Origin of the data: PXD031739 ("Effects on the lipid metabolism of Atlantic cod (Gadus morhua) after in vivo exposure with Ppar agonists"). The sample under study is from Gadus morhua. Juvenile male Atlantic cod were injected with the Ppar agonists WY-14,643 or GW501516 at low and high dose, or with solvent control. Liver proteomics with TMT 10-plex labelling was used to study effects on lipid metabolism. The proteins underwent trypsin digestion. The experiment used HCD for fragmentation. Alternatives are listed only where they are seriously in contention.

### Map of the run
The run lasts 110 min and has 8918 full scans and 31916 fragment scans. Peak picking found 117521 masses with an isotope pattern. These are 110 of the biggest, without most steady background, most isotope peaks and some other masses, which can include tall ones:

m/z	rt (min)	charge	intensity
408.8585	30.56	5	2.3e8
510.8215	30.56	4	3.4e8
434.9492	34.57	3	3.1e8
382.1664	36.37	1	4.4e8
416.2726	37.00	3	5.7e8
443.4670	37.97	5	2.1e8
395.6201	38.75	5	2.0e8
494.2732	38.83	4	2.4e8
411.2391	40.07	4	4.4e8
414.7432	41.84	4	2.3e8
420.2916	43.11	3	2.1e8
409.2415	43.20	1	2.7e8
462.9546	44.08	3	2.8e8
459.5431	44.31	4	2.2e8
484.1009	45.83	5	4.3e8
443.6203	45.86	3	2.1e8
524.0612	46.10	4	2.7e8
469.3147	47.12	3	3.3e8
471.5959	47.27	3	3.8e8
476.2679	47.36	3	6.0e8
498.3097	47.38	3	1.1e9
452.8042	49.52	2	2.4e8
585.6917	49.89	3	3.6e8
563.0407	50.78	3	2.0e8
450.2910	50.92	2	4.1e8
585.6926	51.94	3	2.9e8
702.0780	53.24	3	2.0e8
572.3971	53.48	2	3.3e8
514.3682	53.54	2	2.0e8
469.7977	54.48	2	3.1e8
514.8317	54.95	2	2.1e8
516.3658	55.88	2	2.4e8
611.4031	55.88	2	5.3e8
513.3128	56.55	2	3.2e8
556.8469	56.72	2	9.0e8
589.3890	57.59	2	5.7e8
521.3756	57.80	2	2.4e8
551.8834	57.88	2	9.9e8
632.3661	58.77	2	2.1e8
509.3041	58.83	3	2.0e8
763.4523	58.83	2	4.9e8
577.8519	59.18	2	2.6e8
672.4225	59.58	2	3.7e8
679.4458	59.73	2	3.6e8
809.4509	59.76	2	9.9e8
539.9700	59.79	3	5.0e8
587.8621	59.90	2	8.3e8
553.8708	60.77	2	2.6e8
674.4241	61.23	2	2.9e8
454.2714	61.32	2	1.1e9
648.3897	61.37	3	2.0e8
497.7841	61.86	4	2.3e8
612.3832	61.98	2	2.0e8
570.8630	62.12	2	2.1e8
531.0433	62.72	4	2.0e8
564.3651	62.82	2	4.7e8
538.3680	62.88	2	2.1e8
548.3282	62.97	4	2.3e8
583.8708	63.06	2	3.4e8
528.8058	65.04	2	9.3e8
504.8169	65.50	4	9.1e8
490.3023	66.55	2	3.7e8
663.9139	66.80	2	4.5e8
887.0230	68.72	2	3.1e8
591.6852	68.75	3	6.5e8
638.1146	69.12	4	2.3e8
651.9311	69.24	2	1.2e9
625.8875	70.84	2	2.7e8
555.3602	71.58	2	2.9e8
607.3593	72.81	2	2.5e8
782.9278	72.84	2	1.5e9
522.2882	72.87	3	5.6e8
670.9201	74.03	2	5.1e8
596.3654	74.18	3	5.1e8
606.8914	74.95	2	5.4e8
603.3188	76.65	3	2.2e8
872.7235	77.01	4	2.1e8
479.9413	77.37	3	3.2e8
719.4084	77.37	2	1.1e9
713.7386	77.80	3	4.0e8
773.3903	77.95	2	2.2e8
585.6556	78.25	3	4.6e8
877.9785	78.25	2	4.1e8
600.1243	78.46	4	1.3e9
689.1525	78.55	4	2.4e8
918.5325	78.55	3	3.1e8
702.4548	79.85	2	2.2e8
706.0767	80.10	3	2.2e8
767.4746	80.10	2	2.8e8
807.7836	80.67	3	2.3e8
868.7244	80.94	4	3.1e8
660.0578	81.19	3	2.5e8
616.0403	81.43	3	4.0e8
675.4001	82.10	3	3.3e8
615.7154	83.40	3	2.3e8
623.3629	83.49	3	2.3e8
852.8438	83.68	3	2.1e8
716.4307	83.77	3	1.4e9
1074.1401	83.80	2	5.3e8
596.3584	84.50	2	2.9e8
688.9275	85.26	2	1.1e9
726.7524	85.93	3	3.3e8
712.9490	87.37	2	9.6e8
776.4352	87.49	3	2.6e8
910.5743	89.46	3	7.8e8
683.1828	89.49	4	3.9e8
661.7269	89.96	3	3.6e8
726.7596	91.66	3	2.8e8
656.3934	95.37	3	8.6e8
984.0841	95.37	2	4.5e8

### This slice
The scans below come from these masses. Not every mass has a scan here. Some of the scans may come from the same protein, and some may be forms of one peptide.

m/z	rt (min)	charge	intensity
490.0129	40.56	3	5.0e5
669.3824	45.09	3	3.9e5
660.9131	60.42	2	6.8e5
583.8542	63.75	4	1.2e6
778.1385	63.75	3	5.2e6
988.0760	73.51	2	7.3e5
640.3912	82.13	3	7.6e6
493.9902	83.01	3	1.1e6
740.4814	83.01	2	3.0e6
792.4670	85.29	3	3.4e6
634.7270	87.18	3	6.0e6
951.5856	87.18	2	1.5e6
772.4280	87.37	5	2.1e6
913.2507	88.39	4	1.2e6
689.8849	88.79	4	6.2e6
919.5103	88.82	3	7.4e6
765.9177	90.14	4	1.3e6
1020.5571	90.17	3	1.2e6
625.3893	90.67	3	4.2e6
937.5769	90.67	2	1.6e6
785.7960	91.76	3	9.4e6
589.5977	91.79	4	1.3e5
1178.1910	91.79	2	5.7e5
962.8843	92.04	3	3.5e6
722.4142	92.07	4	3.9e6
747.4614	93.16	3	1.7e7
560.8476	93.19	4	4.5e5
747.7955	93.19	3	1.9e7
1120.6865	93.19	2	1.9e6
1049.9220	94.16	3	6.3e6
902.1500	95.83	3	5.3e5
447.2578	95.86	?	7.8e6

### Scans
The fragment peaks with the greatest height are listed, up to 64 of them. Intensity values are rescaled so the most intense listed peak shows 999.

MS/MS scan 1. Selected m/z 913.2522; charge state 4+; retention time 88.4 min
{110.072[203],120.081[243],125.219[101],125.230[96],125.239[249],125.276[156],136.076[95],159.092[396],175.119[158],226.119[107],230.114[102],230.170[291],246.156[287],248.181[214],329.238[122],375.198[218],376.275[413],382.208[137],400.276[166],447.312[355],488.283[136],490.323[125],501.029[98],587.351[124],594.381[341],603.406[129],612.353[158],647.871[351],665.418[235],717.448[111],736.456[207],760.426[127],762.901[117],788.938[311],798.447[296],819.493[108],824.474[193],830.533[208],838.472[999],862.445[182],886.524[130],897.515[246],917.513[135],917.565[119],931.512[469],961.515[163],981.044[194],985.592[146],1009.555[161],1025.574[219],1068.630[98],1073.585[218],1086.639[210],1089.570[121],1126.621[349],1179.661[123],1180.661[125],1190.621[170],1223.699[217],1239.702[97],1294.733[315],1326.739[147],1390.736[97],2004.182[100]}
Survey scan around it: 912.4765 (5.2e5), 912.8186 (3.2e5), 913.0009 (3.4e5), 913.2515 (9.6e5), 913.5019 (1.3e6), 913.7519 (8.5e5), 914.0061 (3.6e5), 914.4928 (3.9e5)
Matches:
#1 [TMT6plex]-VAPLFEVTHAPQGVWVGAGLSLTQVQM[Oxidation]VLEAR via the M+1 peak (prob. 99%)
Peak annotations: 838.472 b14^2+, 931.512 b15^2+, 159.092 imm(W), 647.871 b10^2+, 1126.621 y10-CH4SO, 1294.733 b10, 788.938 b13^2+, 798.447 y7-CH4SO, 230.170 cleaved tag, 246.156 y2, 897.515 y8-CH4SO, 120.081 imm(F), 1025.574 y9-CH4SO, 1073.585 b19^2+, 375.198 y3, 1223.699 b9, 1086.639 b8, 110.072 imm(H), 981.044 b16^2+, 862.445 y7, 1190.621 y10, 400.276 b2, 961.515 y8, 1009.555 b17^2+, 175.119 y1, 612.353 b9^2+, 1326.739 y12-CH4SO, 985.592 b7, 382.208 internal PQGV, 488.283 y4, 886.524 b6, 760.426 b12^2+, 587.351 y5, 329.238 b1, 1089.570 y9, 226.119 internal PQ, 230.114 internal TQ, 1068.630 b8-H2O, 1390.736 y12, 1239.702 y11-CH4SO

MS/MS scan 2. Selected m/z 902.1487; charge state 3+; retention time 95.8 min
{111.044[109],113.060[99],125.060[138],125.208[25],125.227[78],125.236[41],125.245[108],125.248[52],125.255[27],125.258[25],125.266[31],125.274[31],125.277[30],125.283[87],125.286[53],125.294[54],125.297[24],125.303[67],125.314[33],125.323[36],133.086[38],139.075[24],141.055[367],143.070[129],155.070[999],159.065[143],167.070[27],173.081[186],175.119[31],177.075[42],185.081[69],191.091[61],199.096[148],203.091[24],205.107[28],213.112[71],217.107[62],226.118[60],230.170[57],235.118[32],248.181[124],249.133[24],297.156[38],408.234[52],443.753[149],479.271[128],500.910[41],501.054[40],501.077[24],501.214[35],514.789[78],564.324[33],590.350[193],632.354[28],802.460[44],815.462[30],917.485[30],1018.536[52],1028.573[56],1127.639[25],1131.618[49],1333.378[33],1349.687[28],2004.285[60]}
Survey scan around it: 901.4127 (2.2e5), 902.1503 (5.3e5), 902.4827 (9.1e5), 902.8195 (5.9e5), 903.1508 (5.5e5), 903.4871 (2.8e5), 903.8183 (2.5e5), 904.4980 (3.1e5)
Matches:
#1 [TMT6plex]-GFGVPQAAAVVESMITDVALC[Carbamidomethyl]LAR (prob. 90%)
Peak annotations: 590.350 b4, 230.170 cleaved tag, 1028.573 b9, 1018.536 y9, 1131.618 y10, 802.460 y7, 175.119 y1, 917.485 y8, 815.462 b6, 632.354 y5, 1349.687 y12, 1127.639 b10

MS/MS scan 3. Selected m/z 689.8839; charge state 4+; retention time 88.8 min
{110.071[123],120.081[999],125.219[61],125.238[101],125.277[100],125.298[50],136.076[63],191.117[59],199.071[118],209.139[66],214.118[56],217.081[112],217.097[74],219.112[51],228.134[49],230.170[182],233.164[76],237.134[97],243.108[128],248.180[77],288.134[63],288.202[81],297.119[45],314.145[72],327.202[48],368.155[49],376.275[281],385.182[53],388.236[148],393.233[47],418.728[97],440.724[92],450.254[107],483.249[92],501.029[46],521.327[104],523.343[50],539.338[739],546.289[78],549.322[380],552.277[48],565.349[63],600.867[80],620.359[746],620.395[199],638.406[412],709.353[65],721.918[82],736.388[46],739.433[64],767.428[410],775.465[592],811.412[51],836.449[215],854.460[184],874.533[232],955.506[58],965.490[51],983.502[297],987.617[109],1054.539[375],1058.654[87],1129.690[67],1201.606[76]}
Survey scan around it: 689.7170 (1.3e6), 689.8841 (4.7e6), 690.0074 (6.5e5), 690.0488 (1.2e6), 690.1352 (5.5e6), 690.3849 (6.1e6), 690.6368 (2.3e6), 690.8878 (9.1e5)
Matches:
#1 [TMT6plex]-YGVAFSEAFLNQAAALVHVYK[TMT6plex] (prob. 99%)
Peak annotations: 120.081 imm(F), 620.359 b4, 539.338 y2, 775.465 y4, 638.406 y3, 767.428 b5, 549.322 b3, 1054.539 b8, 983.502 b7, 376.275 y1, 874.533 y5, 836.449 b6-H2O, 620.395 y3-H2O, 854.460 b6, 230.170 cleaved tag, 388.236 y4^2+, 243.108 internal NQ, 110.071 imm(H), 199.071 internal SE-H2O, 217.081 internal SE, 987.617 y6, 450.254 b2, 521.327 a3, 237.134 internal VH, 1058.654 y7, 721.918 y11^2+, 600.867 y9^2+, 1201.606 b9, 314.145 internal NQA, 1129.690 y8, 209.139 internal VH-CO, 739.433 a5, 136.076 imm(Y), 565.349 y8^2+, 191.117 internal AF-CO, 955.506 a7, 214.118 internal AAA, 385.182 internal NQAA, 965.490 b7-H2O, 219.112 internal AF, 228.134 internal LN, 327.202 internal AAAL, 393.233 b1

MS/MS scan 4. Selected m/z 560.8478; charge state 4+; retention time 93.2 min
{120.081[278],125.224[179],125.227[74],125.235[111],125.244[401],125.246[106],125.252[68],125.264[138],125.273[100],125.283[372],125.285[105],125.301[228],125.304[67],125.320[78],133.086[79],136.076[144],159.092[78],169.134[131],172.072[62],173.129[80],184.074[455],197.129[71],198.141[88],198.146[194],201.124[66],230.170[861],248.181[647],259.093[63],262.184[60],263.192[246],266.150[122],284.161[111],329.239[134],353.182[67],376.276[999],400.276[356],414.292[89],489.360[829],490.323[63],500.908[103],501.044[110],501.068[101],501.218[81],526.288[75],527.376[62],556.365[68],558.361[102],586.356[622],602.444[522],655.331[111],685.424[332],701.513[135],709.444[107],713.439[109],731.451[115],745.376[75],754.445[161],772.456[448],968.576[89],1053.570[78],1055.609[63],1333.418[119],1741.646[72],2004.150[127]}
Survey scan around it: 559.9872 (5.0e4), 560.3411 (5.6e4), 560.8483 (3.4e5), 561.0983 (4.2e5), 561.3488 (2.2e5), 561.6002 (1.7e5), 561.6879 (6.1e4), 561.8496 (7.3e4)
Matches:
#1 [TMT6plex]-VAWVSPVSLEELVLLK[TMT6plex] (prob. 99%)
Peak annotations: 376.276 y1, 230.170 cleaved tag, 489.360 y2, 586.356 b3, 602.444 y3, 772.456 b5, 400.276 b2, 685.424 b4, 754.445 b5-H2O, 701.513 y4, 329.239 b1, 266.150 internal VSP-H2O, 284.161 internal VSP, 655.331 internal PVSLEE, 558.361 a3, 968.576 b7, 159.092 imm(W), 526.288 internal PVSLE, 1055.609 b8

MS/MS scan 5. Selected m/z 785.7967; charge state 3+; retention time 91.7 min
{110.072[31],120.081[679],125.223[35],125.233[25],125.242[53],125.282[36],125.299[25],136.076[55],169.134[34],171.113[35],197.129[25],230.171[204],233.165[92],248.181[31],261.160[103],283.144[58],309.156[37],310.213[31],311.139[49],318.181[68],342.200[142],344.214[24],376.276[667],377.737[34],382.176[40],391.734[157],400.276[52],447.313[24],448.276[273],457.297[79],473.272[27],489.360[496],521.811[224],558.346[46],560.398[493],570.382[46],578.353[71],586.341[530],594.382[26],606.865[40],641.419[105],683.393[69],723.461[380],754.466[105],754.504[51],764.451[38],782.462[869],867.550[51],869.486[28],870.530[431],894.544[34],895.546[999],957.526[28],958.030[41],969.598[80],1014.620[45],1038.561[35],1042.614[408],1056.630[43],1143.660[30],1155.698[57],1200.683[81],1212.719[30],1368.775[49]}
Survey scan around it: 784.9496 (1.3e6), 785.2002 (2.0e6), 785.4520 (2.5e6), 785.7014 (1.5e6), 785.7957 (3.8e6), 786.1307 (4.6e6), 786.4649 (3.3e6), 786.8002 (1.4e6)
Matches:
#1 [TMT6plex]-GIGEPVLFLGSSVFYAIK[TMT6plex] (prob. 99%)
Peak annotations: 895.546 b7, 782.462 b6, 120.081 imm(F), 376.276 y1, 586.341 b4, 489.360 y2, 560.398 y3, 870.530 y5, 1042.614 b8, 723.461 y4, 230.171 cleaved tag, 754.466 a6, 261.160 internal LF, 233.165 internal LF-CO, 1200.683 y9, 969.598 y6, 457.297 b3, 683.393 b5, 318.181 internal FLG, 283.144 internal FY-CO, 1155.698 b9, 136.076 imm(Y), 400.276 b2, 867.550 a7, 1368.775 b12-H2O, 311.139 internal FY, 558.346 a4, 1014.620 a8, 1056.630 y7, 382.176 internal FYA, 764.451 b6-H2O, 171.113 internal IG, 169.134 internal PV-CO, 310.213 internal PVL, 1143.660 y8, 1212.719 b10, 197.129 internal PV

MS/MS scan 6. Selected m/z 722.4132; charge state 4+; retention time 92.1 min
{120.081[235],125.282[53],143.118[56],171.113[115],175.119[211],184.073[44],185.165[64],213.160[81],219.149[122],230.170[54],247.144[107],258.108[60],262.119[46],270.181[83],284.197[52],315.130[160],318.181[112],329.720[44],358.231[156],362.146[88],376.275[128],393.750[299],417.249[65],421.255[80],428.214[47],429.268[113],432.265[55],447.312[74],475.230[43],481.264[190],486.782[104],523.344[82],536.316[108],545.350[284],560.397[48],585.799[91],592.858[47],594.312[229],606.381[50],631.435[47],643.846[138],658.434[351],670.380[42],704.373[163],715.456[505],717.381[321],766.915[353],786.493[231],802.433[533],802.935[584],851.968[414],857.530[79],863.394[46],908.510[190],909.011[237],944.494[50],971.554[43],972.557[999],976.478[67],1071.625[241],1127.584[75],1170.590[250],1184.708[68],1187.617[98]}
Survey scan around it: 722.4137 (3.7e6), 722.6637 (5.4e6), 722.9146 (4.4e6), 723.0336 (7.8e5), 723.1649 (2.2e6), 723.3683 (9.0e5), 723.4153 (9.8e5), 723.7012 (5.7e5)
Matches:
#1 [TMT6plex]-TTLLGAADVLVAVFVPETRPGEFVR (prob. 99%)
Peak annotations: 972.557 b8, 802.935 y14^2+ iso1, 802.433 y14^2+, 715.456 b5, 851.968 y15^2+, 766.915 y13^2+, 658.434 b4, 717.381 y12^2+, 545.350 b3, 1170.590 y10-NH3, 1071.625 b9, 909.011 y16^2+ iso1, 120.081 imm(F), 786.493 b6, 594.312 y10^2+, 175.119 y1, 908.510 y16^2+, 481.264 y8^2+, 704.373 y6, 315.130 internal GAAD, 643.846 y11^2+, 219.149 internal VF-CO, 171.113 internal LG, 318.181 internal AVF, 247.144 internal VF, 1187.617 y10, 585.799 y10-NH3^2+, 270.181 internal VAV, 213.160 internal VL, 421.255 y3, 857.530 b7, 1184.708 b10, 417.249 internal VAVF, 185.165 internal VL-CO, 258.108 internal AAD, 143.118 internal LG-CO, 432.265 b2, 230.170 cleaved tag, 284.197 internal LLG, 944.494 y8-NH3

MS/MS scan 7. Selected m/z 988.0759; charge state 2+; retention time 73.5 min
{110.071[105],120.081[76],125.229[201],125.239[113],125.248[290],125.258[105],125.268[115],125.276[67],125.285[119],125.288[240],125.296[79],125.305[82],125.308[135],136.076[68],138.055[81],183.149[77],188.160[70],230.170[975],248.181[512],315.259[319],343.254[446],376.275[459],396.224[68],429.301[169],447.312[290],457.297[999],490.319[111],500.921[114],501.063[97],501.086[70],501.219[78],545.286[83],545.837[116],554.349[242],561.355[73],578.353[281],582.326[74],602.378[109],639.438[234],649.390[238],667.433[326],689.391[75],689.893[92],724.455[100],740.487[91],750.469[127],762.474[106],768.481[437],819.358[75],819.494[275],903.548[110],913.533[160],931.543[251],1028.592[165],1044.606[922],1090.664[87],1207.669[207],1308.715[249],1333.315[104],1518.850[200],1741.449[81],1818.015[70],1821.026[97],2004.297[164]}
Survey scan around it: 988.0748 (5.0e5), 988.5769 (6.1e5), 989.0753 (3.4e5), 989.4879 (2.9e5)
Matches:
#1 [TMT6plex]-LNPITYPQGLAMAK[TMT6plex] (prob. 99%)
Peak annotations: 457.297 b2, 230.170 cleaved tag, 1044.606 y8, 376.275 y1, 343.254 b1, 768.481 b5, 667.433 b4, 315.259 a1, 447.312 y2, 578.353 y3, 819.494 y6, 931.543 b6, 1308.715 y10, 554.349 b3, 649.390 y4, 639.438 a4, 1207.669 y9, 1518.850 y12, 429.301 a2, 1028.592 b7, 913.533 b6-H2O, 750.469 b5-H2O, 903.548 a6, 762.474 y5, 740.487 a5, 136.076 imm(Y), 396.224 internal PQGL

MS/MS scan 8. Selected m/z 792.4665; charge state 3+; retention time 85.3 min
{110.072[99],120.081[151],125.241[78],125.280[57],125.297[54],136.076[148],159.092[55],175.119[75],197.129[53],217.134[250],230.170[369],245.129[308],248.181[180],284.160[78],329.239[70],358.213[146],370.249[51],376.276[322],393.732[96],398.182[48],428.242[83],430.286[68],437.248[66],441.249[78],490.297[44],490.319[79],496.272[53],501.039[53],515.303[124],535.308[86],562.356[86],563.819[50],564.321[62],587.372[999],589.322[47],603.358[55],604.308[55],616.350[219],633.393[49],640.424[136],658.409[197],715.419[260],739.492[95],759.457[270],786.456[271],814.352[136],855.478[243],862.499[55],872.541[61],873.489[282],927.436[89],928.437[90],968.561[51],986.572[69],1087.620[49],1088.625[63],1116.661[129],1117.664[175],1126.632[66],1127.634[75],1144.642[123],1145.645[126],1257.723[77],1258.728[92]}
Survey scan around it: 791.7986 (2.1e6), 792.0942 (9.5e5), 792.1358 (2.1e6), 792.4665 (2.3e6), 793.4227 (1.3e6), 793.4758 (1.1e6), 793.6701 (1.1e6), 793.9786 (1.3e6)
Matches:
#1 [TMT6plex]-VADTVASLTGLPFITAPNK[TMT6plex] via the M+2 peak (prob. 99%)
Peak annotations: 587.372 y3, 230.170 cleaved tag, 376.276 y1, 245.129 internal PF, 873.489 b7, 786.456 b6, 759.457 y5, 715.419 b5, 217.134 internal PF-CO, 855.478 b7-H2O, 616.350 b4, 658.409 y4, 1117.664 y8 iso1, 120.081 imm(F), 358.213 internal LPF, 1116.661 y8, 1145.645 b10 iso1, 515.303 b3, 1144.642 b10, 1258.728 b11 iso1, 490.319 y2, 1257.723 b11, 1127.634 b10-H2O iso1, 329.239 b1, 986.572 b8, 1126.632 b10-H2O, 1088.625 b9 iso1, 872.541 y6, 968.561 b8-H2O, 1087.620 b9

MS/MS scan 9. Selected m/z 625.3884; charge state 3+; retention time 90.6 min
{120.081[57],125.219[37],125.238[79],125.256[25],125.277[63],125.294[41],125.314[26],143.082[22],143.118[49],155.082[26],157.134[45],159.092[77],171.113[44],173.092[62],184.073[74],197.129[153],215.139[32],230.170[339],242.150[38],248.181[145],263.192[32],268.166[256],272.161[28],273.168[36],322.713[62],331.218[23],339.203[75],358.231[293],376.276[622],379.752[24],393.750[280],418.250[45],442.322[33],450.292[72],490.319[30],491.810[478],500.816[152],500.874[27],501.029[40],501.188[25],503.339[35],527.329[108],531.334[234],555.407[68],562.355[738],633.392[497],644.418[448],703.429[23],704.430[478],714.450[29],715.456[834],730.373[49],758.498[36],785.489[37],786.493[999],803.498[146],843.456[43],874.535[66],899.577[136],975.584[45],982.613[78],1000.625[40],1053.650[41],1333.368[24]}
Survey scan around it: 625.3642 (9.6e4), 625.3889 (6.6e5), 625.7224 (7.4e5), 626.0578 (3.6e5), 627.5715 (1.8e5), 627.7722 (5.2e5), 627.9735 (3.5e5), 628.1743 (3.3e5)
Matches:
#1 [TMT6plex]-TSILAAITAVAAWK[TMT6plex] (prob. 99%)
Peak annotations: 786.493 b6, 715.456 b5, 562.355 y2, 376.276 y1, 633.392 y3, 704.430 y4, 644.418 b4, 230.170 cleaved tag, 531.334 b3, 197.129 internal IT-H2O, 803.498 y5, 899.577 b7, 982.613 b8-H2O, 159.092 imm(W), 874.535 y6, 173.092 internal TA, 143.118 internal AV-CO, 418.250 b2, 975.584 y7, 171.113 internal AV, 1053.650 b9-H2O, 1000.625 b8, 242.150 internal AVA, 273.168 y2-NH3^2+, 758.498 a6, 503.339 a3, 215.139 internal IT, 272.161 internal TAV, 155.082 internal TA-H2O, 331.218 b1, 143.082 internal AA

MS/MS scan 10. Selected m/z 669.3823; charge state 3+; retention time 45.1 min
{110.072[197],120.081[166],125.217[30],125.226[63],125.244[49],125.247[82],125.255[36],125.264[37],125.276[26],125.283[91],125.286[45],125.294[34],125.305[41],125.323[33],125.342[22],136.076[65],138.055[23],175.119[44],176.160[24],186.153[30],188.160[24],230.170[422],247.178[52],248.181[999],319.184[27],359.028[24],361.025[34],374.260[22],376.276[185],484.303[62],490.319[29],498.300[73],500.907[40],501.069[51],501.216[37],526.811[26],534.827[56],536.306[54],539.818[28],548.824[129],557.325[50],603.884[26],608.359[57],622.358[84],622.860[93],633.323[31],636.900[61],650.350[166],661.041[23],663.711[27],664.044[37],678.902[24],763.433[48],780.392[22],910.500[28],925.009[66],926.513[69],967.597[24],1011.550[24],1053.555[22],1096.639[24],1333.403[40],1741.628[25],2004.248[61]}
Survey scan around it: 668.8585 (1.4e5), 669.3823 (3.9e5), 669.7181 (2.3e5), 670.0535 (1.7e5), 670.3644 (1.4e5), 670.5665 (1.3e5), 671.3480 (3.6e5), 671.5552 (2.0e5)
Matches:
#1 [TMT6plex]-K[TMT6plex]STGYTFINC[Carbamidomethyl]K[TMT6plex] (prob. 99%)
Peak annotations: 230.170 cleaved tag, 376.276 y1, 650.350 y3, 120.081 imm(F), 548.824 b6^2+, 622.860 b7^2+ iso1, 622.358 b7^2+, 498.300 b5^2+, 136.076 imm(Y), 536.306 y2, 763.433 y4, 664.044 p-NH3^3+ iso1, 633.323 y3-NH3, 539.818 b6-H2O^2+, 910.500 y5, 663.711 p-NH3^3+, 1096.639 b6, 678.902 b8^2+, 1011.550 y6

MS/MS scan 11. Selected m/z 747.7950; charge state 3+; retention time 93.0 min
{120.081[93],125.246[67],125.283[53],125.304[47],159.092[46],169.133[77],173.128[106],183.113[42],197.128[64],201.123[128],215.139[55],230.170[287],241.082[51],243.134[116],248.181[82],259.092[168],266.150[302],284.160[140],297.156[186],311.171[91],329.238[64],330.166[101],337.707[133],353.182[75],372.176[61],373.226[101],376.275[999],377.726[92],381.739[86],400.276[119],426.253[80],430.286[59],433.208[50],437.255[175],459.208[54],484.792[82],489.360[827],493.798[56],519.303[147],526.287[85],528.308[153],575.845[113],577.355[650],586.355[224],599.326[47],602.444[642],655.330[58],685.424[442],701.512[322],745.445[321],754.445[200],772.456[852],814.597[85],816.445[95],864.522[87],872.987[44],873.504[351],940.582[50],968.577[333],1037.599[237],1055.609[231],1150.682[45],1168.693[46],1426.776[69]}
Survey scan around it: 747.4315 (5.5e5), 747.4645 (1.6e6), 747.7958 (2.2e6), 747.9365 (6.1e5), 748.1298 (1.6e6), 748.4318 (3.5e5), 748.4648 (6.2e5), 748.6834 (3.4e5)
Matches:
#1 [TMT6plex]-VAWVSPVSLEELVLLK[TMT6plex] via the M+1 peak (prob. 99%)
Peak annotations: 376.275 y1, 772.456 b5, 489.360 y2, 602.444 y3, 685.424 b4, 968.577 b7, 701.512 y4, 266.150 internal VSP-H2O, 230.170 cleaved tag, 1037.599 b8-H2O, 1055.609 b8, 586.355 b3, 754.445 b5-H2O, 259.092 internal EE, 284.160 internal VSP, 201.123 internal SL, 400.276 b2, 243.134 internal LE, 173.128 internal SL-CO, 330.166 internal SLE, 814.597 y5, 526.287 internal PVSLE, 169.133 internal PV-CO, 1426.776 b11, 329.238 b1, 197.128 internal PV, 372.176 internal LEE, 655.330 internal PVSLEE, 215.139 internal LE-CO, 459.208 internal SLEE, 241.082 internal EE-H2O, 940.582 a7, 159.092 imm(W), 1168.693 b9, 1150.682 b9-H2O, 183.113 internal SL-H2O

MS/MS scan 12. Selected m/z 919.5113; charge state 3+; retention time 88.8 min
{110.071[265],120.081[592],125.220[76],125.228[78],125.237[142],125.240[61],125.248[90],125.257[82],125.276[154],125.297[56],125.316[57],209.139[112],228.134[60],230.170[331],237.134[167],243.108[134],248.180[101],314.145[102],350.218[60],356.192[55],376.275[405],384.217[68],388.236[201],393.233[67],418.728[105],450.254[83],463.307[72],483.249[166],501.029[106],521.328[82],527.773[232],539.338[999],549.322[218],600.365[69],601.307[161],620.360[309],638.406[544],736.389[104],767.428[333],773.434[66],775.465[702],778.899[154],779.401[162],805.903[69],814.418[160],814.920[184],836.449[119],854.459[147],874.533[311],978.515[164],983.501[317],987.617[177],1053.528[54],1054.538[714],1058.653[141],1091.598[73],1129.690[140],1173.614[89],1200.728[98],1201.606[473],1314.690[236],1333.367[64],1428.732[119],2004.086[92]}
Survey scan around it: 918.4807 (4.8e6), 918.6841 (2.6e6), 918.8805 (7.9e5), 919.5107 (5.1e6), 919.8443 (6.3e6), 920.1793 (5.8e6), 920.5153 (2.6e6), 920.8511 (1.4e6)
The same neutral mass as scan 3, in a different charge state and at about the same time. The peaks in common include that scan's y2, y3, y4, y4^2+, y5, y6, y7 and y8.
Matches:
#1 [TMT6plex]-YGVAFSEAFLNQAAALVHVYK[TMT6plex] (prob. 99%)
Peak annotations: 539.338 y2, 1054.538 b8, 775.465 y4, 120.081 imm(F), 638.406 y3, 1201.606 b9, 376.275 y1, 767.428 b5, 230.170 cleaved tag, 983.501 b7, 874.533 y5, 620.360 b4, 110.071 imm(H), 1314.690 b10, 549.322 b3, 388.236 y4^2+, 987.617 y6, 237.134 internal VH, 854.459 b6, 1058.653 y7, 1129.690 y8, 243.108 internal NQ, 1428.732 b11, 836.449 b6-H2O, 209.139 internal VH-CO, 314.145 internal NQA, 1200.728 y9, 1173.614 a9, 450.254 b2, 521.328 a3, 393.233 b1, 228.134 internal LN, 350.218 internal LVH, 356.192 internal LNQ

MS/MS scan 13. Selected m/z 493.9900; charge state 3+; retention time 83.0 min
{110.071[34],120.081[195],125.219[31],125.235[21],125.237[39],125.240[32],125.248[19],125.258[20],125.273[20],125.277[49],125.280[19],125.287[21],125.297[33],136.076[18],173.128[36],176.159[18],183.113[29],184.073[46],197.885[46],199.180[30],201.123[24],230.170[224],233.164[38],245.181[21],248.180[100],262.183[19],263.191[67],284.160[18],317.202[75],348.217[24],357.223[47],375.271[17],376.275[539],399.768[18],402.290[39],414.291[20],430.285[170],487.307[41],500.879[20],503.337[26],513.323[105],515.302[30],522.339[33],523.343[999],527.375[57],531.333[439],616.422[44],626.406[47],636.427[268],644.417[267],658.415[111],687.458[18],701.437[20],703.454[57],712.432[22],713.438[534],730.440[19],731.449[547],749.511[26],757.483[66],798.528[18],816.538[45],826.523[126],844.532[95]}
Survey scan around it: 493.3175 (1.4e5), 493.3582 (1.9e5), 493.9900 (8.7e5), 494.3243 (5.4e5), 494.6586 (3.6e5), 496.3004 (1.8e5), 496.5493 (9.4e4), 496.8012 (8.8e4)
Matches:
#1 [TMT6plex]-SLTLSLLFK[TMT6plex] (prob. 99%)
Peak annotations: 523.343 y2, 731.449 b5, 376.275 y1, 713.438 b5-H2O, 531.333 b3, 636.427 y3, 644.417 b4, 230.170 cleaved tag, 120.081 imm(F), 430.285 b2, 826.523 b6-H2O, 513.323 b3-H2O, 844.532 b6, 317.202 b1, 703.454 a5, 626.406 b4-H2O, 816.538 a6, 616.422 a4, 402.290 a2, 173.128 internal LS-CO, 183.113 internal LS-H2O, 503.337 a3, 749.511 y4, 201.123 internal LS

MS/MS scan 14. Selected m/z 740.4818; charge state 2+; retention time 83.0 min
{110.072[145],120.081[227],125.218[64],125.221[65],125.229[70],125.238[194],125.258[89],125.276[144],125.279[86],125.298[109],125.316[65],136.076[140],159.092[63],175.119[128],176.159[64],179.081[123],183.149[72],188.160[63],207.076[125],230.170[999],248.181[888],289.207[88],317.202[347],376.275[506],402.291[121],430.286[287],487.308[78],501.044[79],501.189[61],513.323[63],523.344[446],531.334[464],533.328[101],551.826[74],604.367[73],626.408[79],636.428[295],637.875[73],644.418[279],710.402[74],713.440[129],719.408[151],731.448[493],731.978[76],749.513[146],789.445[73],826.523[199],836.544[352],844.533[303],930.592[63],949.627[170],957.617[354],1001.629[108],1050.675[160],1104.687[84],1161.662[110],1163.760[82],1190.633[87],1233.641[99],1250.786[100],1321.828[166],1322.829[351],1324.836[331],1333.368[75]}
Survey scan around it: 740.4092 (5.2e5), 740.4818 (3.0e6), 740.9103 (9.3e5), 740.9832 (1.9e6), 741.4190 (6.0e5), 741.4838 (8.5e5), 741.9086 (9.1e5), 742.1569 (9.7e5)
Same neutral mass as scan 13, in a different charge state and at about the same time. The peaks in common include that scan's b3, b4, b5, b6, y1, y2, y3 and y4.
Matches:
#1 [TMT6plex]-SLTLSLLFK[TMT6plex] (prob. 99%)
Peak annotations: 230.170 cleaved tag, 376.275 y1, 731.448 b5, 531.334 b3, 523.344 y2, 957.617 b7, 836.544 y5, 317.202 b1, 844.533 b6, 636.428 y3, 430.286 b2, 644.418 b4, 120.081 imm(F), 826.523 b6-H2O, 949.627 y6, 1050.675 y7, 749.513 y4, 713.440 b5-H2O, 402.291 a2, 289.207 a1, 1104.687 b8, 1163.760 y8, 626.408 b4-H2O, 513.323 b3-H2O

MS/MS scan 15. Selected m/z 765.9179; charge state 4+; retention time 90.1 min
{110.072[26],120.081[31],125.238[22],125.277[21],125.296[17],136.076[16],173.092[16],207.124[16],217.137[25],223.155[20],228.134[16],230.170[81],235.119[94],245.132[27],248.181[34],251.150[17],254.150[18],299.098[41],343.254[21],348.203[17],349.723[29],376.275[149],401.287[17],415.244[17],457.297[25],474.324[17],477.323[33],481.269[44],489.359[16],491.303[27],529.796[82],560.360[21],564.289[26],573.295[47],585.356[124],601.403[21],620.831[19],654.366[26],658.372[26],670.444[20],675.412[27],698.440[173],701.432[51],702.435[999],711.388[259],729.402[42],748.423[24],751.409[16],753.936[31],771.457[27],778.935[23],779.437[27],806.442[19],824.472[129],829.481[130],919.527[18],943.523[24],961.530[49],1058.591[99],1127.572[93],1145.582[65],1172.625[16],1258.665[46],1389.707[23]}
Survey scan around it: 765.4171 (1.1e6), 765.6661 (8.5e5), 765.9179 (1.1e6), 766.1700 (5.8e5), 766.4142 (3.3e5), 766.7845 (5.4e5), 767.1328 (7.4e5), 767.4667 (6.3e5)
Matches:
#1 [TMT6plex]-INQLMNDSLMLVTALNPHIGYDK[TMT6plex] via the M+2 peak (prob. 99%)
Peak annotations: 711.388 y4, 698.440 b4, 376.275 y1, 829.481 b5, 824.472 y5, 585.356 b3, 1058.591 y7, 235.119 internal PH, 1127.572 b8-H2O, 529.796 y7^2+, 230.170 cleaved tag, 1145.582 b8, 961.530 y6, 1258.665 b9, 481.269 y6^2+, 729.402 y11^2+, 245.132 internal LM, 779.437 y12^2+ iso1, 491.303 y2, 654.366 y3, 110.072 imm(H), 457.297 b2, 217.137 internal LM-CO, 943.523 b6, 778.935 y12^2+, 1389.707 b10, 343.254 b1, 223.155 internal HI-CO, 670.444 a4, 348.203 internal PHI, 251.150 internal HI, 207.124 internal PH-CO, 173.092 internal TA, 136.076 imm(Y), 228.134 internal LN, 1172.625 y8

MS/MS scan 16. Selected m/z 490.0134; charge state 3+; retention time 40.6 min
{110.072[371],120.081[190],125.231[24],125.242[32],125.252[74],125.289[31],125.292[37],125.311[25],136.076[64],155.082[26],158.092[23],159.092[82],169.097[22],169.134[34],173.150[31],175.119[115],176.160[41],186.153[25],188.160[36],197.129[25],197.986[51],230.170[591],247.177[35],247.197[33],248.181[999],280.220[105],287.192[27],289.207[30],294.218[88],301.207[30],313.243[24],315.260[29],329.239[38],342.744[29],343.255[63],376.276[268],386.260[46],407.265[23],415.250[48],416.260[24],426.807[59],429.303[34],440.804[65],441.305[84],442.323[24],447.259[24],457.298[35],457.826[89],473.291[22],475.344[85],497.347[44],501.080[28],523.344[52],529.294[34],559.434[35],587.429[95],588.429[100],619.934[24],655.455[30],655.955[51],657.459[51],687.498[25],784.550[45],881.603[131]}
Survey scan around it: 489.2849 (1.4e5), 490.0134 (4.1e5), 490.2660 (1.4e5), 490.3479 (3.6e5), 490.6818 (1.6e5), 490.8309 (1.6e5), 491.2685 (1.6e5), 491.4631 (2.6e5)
Matches:
#1 [TMT6plex]-K[TMT6plex]PPVLVK[TMT6plex] (prob. 99%)
Peak annotations: 230.170 cleaved tag, 376.276 y1, 881.603 y6, 588.429 y3, 587.429 b1, 294.218 b1^2+, 475.344 y2, 441.305 y6^2+, 440.804 b4^2+, 784.550 y5, 497.347 b5^2+, 559.434 a1, 342.744 b2^2+, 687.498 y4, 407.265 internal PPVL

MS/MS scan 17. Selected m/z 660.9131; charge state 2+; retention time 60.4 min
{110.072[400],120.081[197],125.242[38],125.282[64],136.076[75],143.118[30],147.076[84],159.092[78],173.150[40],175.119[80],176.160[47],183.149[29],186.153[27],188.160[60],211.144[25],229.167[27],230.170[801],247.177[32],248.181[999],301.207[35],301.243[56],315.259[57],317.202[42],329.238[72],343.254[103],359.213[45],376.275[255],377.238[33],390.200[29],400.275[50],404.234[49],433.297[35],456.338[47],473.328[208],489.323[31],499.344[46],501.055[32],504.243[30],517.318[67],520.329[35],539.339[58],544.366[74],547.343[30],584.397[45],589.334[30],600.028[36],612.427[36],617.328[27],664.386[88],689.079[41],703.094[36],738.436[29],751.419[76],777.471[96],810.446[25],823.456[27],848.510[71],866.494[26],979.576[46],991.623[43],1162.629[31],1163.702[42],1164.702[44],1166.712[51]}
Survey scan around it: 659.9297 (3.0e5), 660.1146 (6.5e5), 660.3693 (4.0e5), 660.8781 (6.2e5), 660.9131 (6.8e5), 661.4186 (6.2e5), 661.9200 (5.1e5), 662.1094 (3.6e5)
Matches:
#1 [TMT6plex]-SSLFLAPK[TMT6plex] (prob. 90%)
Peak annotations: 230.170 cleaved tag, 376.275 y1, 473.328 y2, 120.081 imm(F), 777.471 b5, 664.386 b4, 544.366 y3, 848.510 b6, 517.318 b3, 404.234 b2, 317.202 b1, 489.323 a3

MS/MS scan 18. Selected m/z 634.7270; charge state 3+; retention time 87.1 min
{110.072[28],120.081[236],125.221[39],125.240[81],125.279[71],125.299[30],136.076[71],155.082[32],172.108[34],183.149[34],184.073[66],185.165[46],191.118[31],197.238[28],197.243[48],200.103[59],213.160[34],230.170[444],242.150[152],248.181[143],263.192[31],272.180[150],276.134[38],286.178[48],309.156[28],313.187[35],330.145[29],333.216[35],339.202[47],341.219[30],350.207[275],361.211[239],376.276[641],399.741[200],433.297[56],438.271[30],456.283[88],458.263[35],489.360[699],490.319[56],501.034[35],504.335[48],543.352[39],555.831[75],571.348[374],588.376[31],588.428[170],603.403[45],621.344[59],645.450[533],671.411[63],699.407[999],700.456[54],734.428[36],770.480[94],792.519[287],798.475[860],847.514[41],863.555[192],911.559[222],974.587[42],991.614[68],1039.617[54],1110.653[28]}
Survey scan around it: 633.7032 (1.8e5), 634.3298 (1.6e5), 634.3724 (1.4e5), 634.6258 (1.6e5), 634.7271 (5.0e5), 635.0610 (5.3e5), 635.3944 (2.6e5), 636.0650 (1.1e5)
Matches:
#1 [TMT6plex]-MPIQVIQAFGVLK[TMT6plex] (prob. 99%)
Peak annotations: 699.407 b4, 798.475 b5, 489.360 y2, 376.276 y1, 645.450 y4, 230.170 cleaved tag, 571.348 b3, 792.519 y5, 361.211 b1, 120.081 imm(F), 911.559 b6, 863.555 y6, 588.428 y3, 242.150 internal IQ, 770.480 a5, 991.614 y7, 671.411 a4, 200.103 internal QA, 1039.617 b7, 339.202 internal PIQ, 185.165 internal VI-CO, 974.587 y7-NH3, 543.352 a3, 276.134 internal AFG, 458.263 b2, 333.216 a1, 313.187 internal IQA, 172.108 internal QA-CO, 213.160 internal VI, 438.271 internal PIQV, 341.219 internal IQV, 1110.653 b8

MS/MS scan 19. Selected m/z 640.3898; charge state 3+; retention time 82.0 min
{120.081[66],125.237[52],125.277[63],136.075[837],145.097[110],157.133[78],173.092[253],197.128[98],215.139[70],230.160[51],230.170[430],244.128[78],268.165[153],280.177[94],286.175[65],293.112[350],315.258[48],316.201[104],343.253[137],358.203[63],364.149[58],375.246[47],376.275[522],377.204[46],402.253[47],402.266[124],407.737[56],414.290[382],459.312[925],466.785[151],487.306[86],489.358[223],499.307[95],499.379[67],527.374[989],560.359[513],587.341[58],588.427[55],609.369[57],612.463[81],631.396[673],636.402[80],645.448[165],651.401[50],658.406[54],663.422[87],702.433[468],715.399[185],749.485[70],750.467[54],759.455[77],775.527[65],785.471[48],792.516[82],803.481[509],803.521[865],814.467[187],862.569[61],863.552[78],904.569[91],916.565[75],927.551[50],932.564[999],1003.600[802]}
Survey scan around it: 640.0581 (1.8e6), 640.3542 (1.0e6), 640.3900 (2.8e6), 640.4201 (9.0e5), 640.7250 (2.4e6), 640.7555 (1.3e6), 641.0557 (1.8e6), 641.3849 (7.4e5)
Matches:
#1 [TMT6plex]-M[Oxidation]PIQVIQAFGVLK[TMT6plex] via the M+1 peak (prob. 85%)
#2 other (prob. 15%)
Peak annotations: 376.275 y1, 230.170 cleaved tag, 489.358 y2, 814.467 b5, 715.399 b4, 645.448 y4, 792.516 y5, 863.552 y6, 120.081 imm(F), 587.341 b3, 588.427 y3, 750.467 b5-CH4SO, 651.401 b4-CH4SO, 927.551 b6, 377.204 b1

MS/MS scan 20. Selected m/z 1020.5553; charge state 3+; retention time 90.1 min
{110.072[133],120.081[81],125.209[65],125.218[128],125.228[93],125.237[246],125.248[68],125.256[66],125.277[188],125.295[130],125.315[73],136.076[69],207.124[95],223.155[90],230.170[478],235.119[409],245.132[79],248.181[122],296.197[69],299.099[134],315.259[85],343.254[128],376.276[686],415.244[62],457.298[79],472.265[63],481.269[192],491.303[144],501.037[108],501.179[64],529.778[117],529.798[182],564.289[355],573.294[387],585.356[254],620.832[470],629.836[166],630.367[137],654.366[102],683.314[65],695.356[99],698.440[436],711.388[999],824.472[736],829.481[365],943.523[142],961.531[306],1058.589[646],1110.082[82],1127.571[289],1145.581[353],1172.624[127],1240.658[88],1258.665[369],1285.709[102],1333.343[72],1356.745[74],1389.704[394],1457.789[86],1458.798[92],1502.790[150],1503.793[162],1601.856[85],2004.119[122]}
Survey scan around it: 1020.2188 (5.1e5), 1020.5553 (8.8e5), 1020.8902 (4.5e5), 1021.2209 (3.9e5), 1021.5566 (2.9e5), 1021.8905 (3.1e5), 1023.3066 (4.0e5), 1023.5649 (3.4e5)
Matches:
#1 [TMT6plex]-INQLMNDSLMLVTALNPHIGYDK[TMT6plex] via the M+1 peak (prob. 99%)
Peak annotations: 711.388 y4, 824.472 y5, 376.276 y1, 1058.589 y7, 230.170 cleaved tag, 698.440 b4, 235.119 internal PH, 1389.704 b10, 1258.665 b9, 829.481 b5, 1145.581 b8, 961.531 y6, 1127.571 b8-H2O, 585.356 b3, 481.269 y6^2+, 529.798 y7^2+, 1503.793 b11 iso1, 1502.790 b11, 491.303 y2, 943.523 b6, 110.072 imm(H), 343.254 b1, 1172.624 y8, 1285.709 y9, 654.366 y3, 207.124 internal PH-CO, 1458.798 y11 iso1, 1240.658 b9-H2O, 1457.789 y11, 315.259 a1, 1601.856 b12, 457.298 b2, 245.132 internal LM, 1356.745 y10, 136.076 imm(Y), 683.314 internal PHIGYD, 472.265 y6-H2O^2+

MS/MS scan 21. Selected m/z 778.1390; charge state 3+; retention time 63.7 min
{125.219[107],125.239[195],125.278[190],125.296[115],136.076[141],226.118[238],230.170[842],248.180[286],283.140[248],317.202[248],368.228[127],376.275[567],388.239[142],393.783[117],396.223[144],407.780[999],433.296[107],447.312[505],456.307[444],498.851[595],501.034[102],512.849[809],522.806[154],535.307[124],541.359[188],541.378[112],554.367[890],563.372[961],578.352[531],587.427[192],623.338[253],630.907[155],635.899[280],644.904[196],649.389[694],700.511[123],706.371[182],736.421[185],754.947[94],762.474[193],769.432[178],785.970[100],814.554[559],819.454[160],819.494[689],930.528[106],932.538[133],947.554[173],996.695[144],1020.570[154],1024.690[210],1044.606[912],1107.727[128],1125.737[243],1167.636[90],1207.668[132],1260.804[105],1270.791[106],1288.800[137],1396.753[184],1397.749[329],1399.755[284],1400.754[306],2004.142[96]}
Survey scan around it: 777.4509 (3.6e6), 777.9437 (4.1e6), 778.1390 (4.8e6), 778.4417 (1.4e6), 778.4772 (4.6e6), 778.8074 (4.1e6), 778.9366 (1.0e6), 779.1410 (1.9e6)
Against scan 7, the neutral mass is about 357.26 Da heavier. The peaks in common include scan 7's y1, y2, y3, y4, y5, y6, y8 and y9. Shifted by that mass: that scan's b1 to 700.511 (b2 here), b2 to 814.554 (b3 here), b4 to 1024.690 (b5 here), b5 to 1125.737 (b6 here), b6 to 1288.800 (b7 here).
Matches:
#1 [TMT6plex]-K[TMT6plex]LNPITYPQGLAMAK[TMT6plex] (prob. 99%)
Peak annotations: 407.780 b3^2+, 563.372 b6^2+, 1044.606 y8, 554.367 b6-H2O^2+, 230.170 cleaved tag, 512.849 b5^2+, 649.389 y4, 819.494 y6, 376.275 y1, 814.554 b3, 578.352 y3, 447.312 y2, 456.307 b4^2+, 635.899 b7-H2O^2+, 283.140 internal PQG, 1125.737 b6, 226.118 internal PQ, 1024.690 b5, 644.904 b7^2+, 762.474 y5, 587.427 b1, 947.554 y7, 522.806 y8^2+, 396.223 internal PQGL, 996.695 a5, 136.076 imm(Y), 1288.800 b7, 1207.668 y9, 1107.727 b6-H2O, 700.511 b2, 930.528 y7-NH3, 1270.791 b7-H2O, 1260.804 a7, 785.970 b10^2+

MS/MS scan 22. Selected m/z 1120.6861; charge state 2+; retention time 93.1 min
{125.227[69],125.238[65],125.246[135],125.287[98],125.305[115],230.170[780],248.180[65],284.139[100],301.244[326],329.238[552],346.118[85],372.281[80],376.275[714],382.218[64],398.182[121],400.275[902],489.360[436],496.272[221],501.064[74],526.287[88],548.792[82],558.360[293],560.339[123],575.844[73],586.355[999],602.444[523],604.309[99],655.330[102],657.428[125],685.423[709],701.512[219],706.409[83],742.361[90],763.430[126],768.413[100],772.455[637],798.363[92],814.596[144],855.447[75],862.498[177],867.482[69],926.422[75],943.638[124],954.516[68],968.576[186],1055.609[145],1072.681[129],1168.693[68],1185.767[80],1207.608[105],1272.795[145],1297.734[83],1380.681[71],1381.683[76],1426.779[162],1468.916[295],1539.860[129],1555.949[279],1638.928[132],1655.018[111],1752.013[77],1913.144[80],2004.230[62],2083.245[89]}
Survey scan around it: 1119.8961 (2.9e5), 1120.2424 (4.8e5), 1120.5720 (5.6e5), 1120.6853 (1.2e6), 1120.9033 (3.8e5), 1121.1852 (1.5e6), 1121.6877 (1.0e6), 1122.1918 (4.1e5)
The same neutral mass as scan 4, at another charge and at about the same time. Recurring here: scan 4's b4, b5, b7, b8, y1, y2, y3 and y4.
Matches:
#1 [TMT6plex]-VAWVSPVSLEELVLLK[TMT6plex] (prob. 99%)
Peak annotations: 586.355 b3, 400.275 b2, 230.170 cleaved tag, 376.275 y1, 685.423 b4, 772.455 b5, 329.238 b1, 602.444 y3, 489.360 y2, 301.244 a1, 1468.916 y11, 558.360 a3, 1555.949 y12, 701.512 y4, 968.576 b7, 1426.779 b11, 1272.795 y9, 1055.609 b8, 814.596 y5, 1638.928 b13, 1072.681 y7, 1539.860 b12, 657.428 a4, 943.638 y6, 1655.018 y13, 655.330 internal PVSLEE, 526.287 internal PVSLE, 1297.734 b10, 1185.767 y8, 372.281 a2, 1752.013 b14, 1168.693 b9

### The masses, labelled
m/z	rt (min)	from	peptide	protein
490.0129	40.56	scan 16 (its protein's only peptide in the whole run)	[TMT6plex]-K[TMT6plex]PPVLVK[TMT6plex]	dhodh (rests on one peptide)
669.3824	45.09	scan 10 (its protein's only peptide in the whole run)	[TMT6plex]-K[TMT6plex]STGYTFINC[Carbamidomethyl]K[TMT6plex]	TSFM (rests on one peptide)
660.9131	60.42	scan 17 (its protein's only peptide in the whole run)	[TMT6plex]-SSLFLAPK[TMT6plex]	START domain-containing protein 10 (A0A8C5FFH9) (rests on one peptide)
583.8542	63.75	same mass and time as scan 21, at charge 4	[TMT6plex]-K[TMT6plex]LNPITYPQGLAMAK[TMT6plex]	RAC1
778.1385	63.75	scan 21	[TMT6plex]-K[TMT6plex]LNPITYPQGLAMAK[TMT6plex]	RAC1
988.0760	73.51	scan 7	[TMT6plex]-LNPITYPQGLAMAK[TMT6plex]	RAC1
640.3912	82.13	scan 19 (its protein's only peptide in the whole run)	[TMT6plex]-M[Oxidation]PIQVIQAFGVLK[TMT6plex] via the M+1 peak	Fumarate hydratase, mitochondrial (A0A8C5ADP0) (rests on one peptide)
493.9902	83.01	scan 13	[TMT6plex]-SLTLSLLFK[TMT6plex]	Aldehyde oxidase 6 (A0A8C4YV73)
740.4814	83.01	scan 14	[TMT6plex]-SLTLSLLFK[TMT6plex]	Aldehyde oxidase 6 (A0A8C4YV73)
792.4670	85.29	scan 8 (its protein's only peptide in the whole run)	[TMT6plex]-VADTVASLTGLPFITAPNK[TMT6plex] via the M+2 peak	Fumarate hydratase, mitochondrial (A0A8C5ADP0) (rests on one peptide)
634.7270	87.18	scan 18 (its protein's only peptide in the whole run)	[TMT6plex]-MPIQVIQAFGVLK[TMT6plex]	Fumarate hydratase, mitochondrial (A0A8C5ADP0) (rests on one peptide)
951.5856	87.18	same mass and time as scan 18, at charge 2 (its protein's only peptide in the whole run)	[TMT6plex]-MPIQVIQAFGVLK[TMT6plex]	Fumarate hydratase, mitochondrial (A0A8C5ADP0) (rests on one peptide)
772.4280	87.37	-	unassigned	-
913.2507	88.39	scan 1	[TMT6plex]-VAPLFEVTHAPQGVWVGAGLSLTQVQM[Oxidation]VLEAR via the M+1 peak	Aldehyde oxidase 6 (A0A8C4YV73)
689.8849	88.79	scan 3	[TMT6plex]-YGVAFSEAFLNQAAALVHVYK[TMT6plex]	Aldehyde oxidase 6 (A0A8C4YV73)
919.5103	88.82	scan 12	[TMT6plex]-YGVAFSEAFLNQAAALVHVYK[TMT6plex]	Aldehyde oxidase 6 (A0A8C4YV73)
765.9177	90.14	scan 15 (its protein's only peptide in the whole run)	[TMT6plex]-INQLMNDSLMLVTALNPHIGYDK[TMT6plex] via the M+2 peak	Fumarate hydratase, mitochondrial (A0A8C5ADP0) (rests on one peptide)
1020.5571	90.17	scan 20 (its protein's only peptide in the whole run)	[TMT6plex]-INQLMNDSLMLVTALNPHIGYDK[TMT6plex] via the M+1 peak	Fumarate hydratase, mitochondrial (A0A8C5ADP0) (rests on one peptide)
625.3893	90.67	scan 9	[TMT6plex]-TSILAAITAVAAWK[TMT6plex]	Aldehyde oxidase 6 (A0A8C4YV73)
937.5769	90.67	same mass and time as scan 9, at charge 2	[TMT6plex]-TSILAAITAVAAWK[TMT6plex]	Aldehyde oxidase 6 (A0A8C4YV73)
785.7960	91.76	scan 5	[TMT6plex]-GIGEPVLFLGSSVFYAIK[TMT6plex]	Aldehyde oxidase 6 (A0A8C4YV73)
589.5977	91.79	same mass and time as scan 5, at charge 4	[TMT6plex]-GIGEPVLFLGSSVFYAIK[TMT6plex]	Aldehyde oxidase 6 (A0A8C4YV73)
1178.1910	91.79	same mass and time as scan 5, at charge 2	[TMT6plex]-GIGEPVLFLGSSVFYAIK[TMT6plex]	Aldehyde oxidase 6 (A0A8C4YV73)
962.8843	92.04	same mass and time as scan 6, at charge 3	[TMT6plex]-TTLLGAADVLVAVFVPETRPGEFVR	Aldehyde oxidase 6 (A0A8C4YV73)
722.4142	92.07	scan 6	[TMT6plex]-TTLLGAADVLVAVFVPETRPGEFVR	Aldehyde oxidase 6 (A0A8C4YV73)
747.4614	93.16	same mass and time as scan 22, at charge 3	[TMT6plex]-VAWVSPVSLEELVLLK[TMT6plex]	Aldehyde oxidase 6 (A0A8C4YV73)
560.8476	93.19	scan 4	[TMT6plex]-VAWVSPVSLEELVLLK[TMT6plex]	Aldehyde oxidase 6 (A0A8C4YV73)
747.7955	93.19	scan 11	[TMT6plex]-VAWVSPVSLEELVLLK[TMT6plex] via the M+1 peak	Aldehyde oxidase 6 (A0A8C4YV73)
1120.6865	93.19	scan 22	[TMT6plex]-VAWVSPVSLEELVLLK[TMT6plex]	Aldehyde oxidase 6 (A0A8C4YV73)
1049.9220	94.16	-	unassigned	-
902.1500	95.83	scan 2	[TMT6plex]-GFGVPQAAAVVESMITDVALC[Carbamidomethyl]LAR	Aldehyde oxidase 6 (A0A8C4YV73)
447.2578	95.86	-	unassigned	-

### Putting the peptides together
- Scans 1, 2, 3, 4, 5, 6, 9, 11, 12, 13, 14 and 22: 8 peptides of Aldehyde oxidase 6 (A0A8C4YV73). These scans cover residues 66-81, 116-147, 225-249, 339-347, 632-645, 739-762, 831-851 and 1087-1104 of its 1158 residues.
- Scans 7 and 21: 2 peptides of small monomeric GTPase (RAC1, A0A8C4YZ58). These scans cover residues 133-147 of its 193 residues.
- Scans 8, 15, 18, 19 and 20: 3 peptides of Fumarate hydratase, mitochondrial (A0A8C5ADP0). These scans cover residues 137-149, 342-360 and 494-516 of its 559 residues.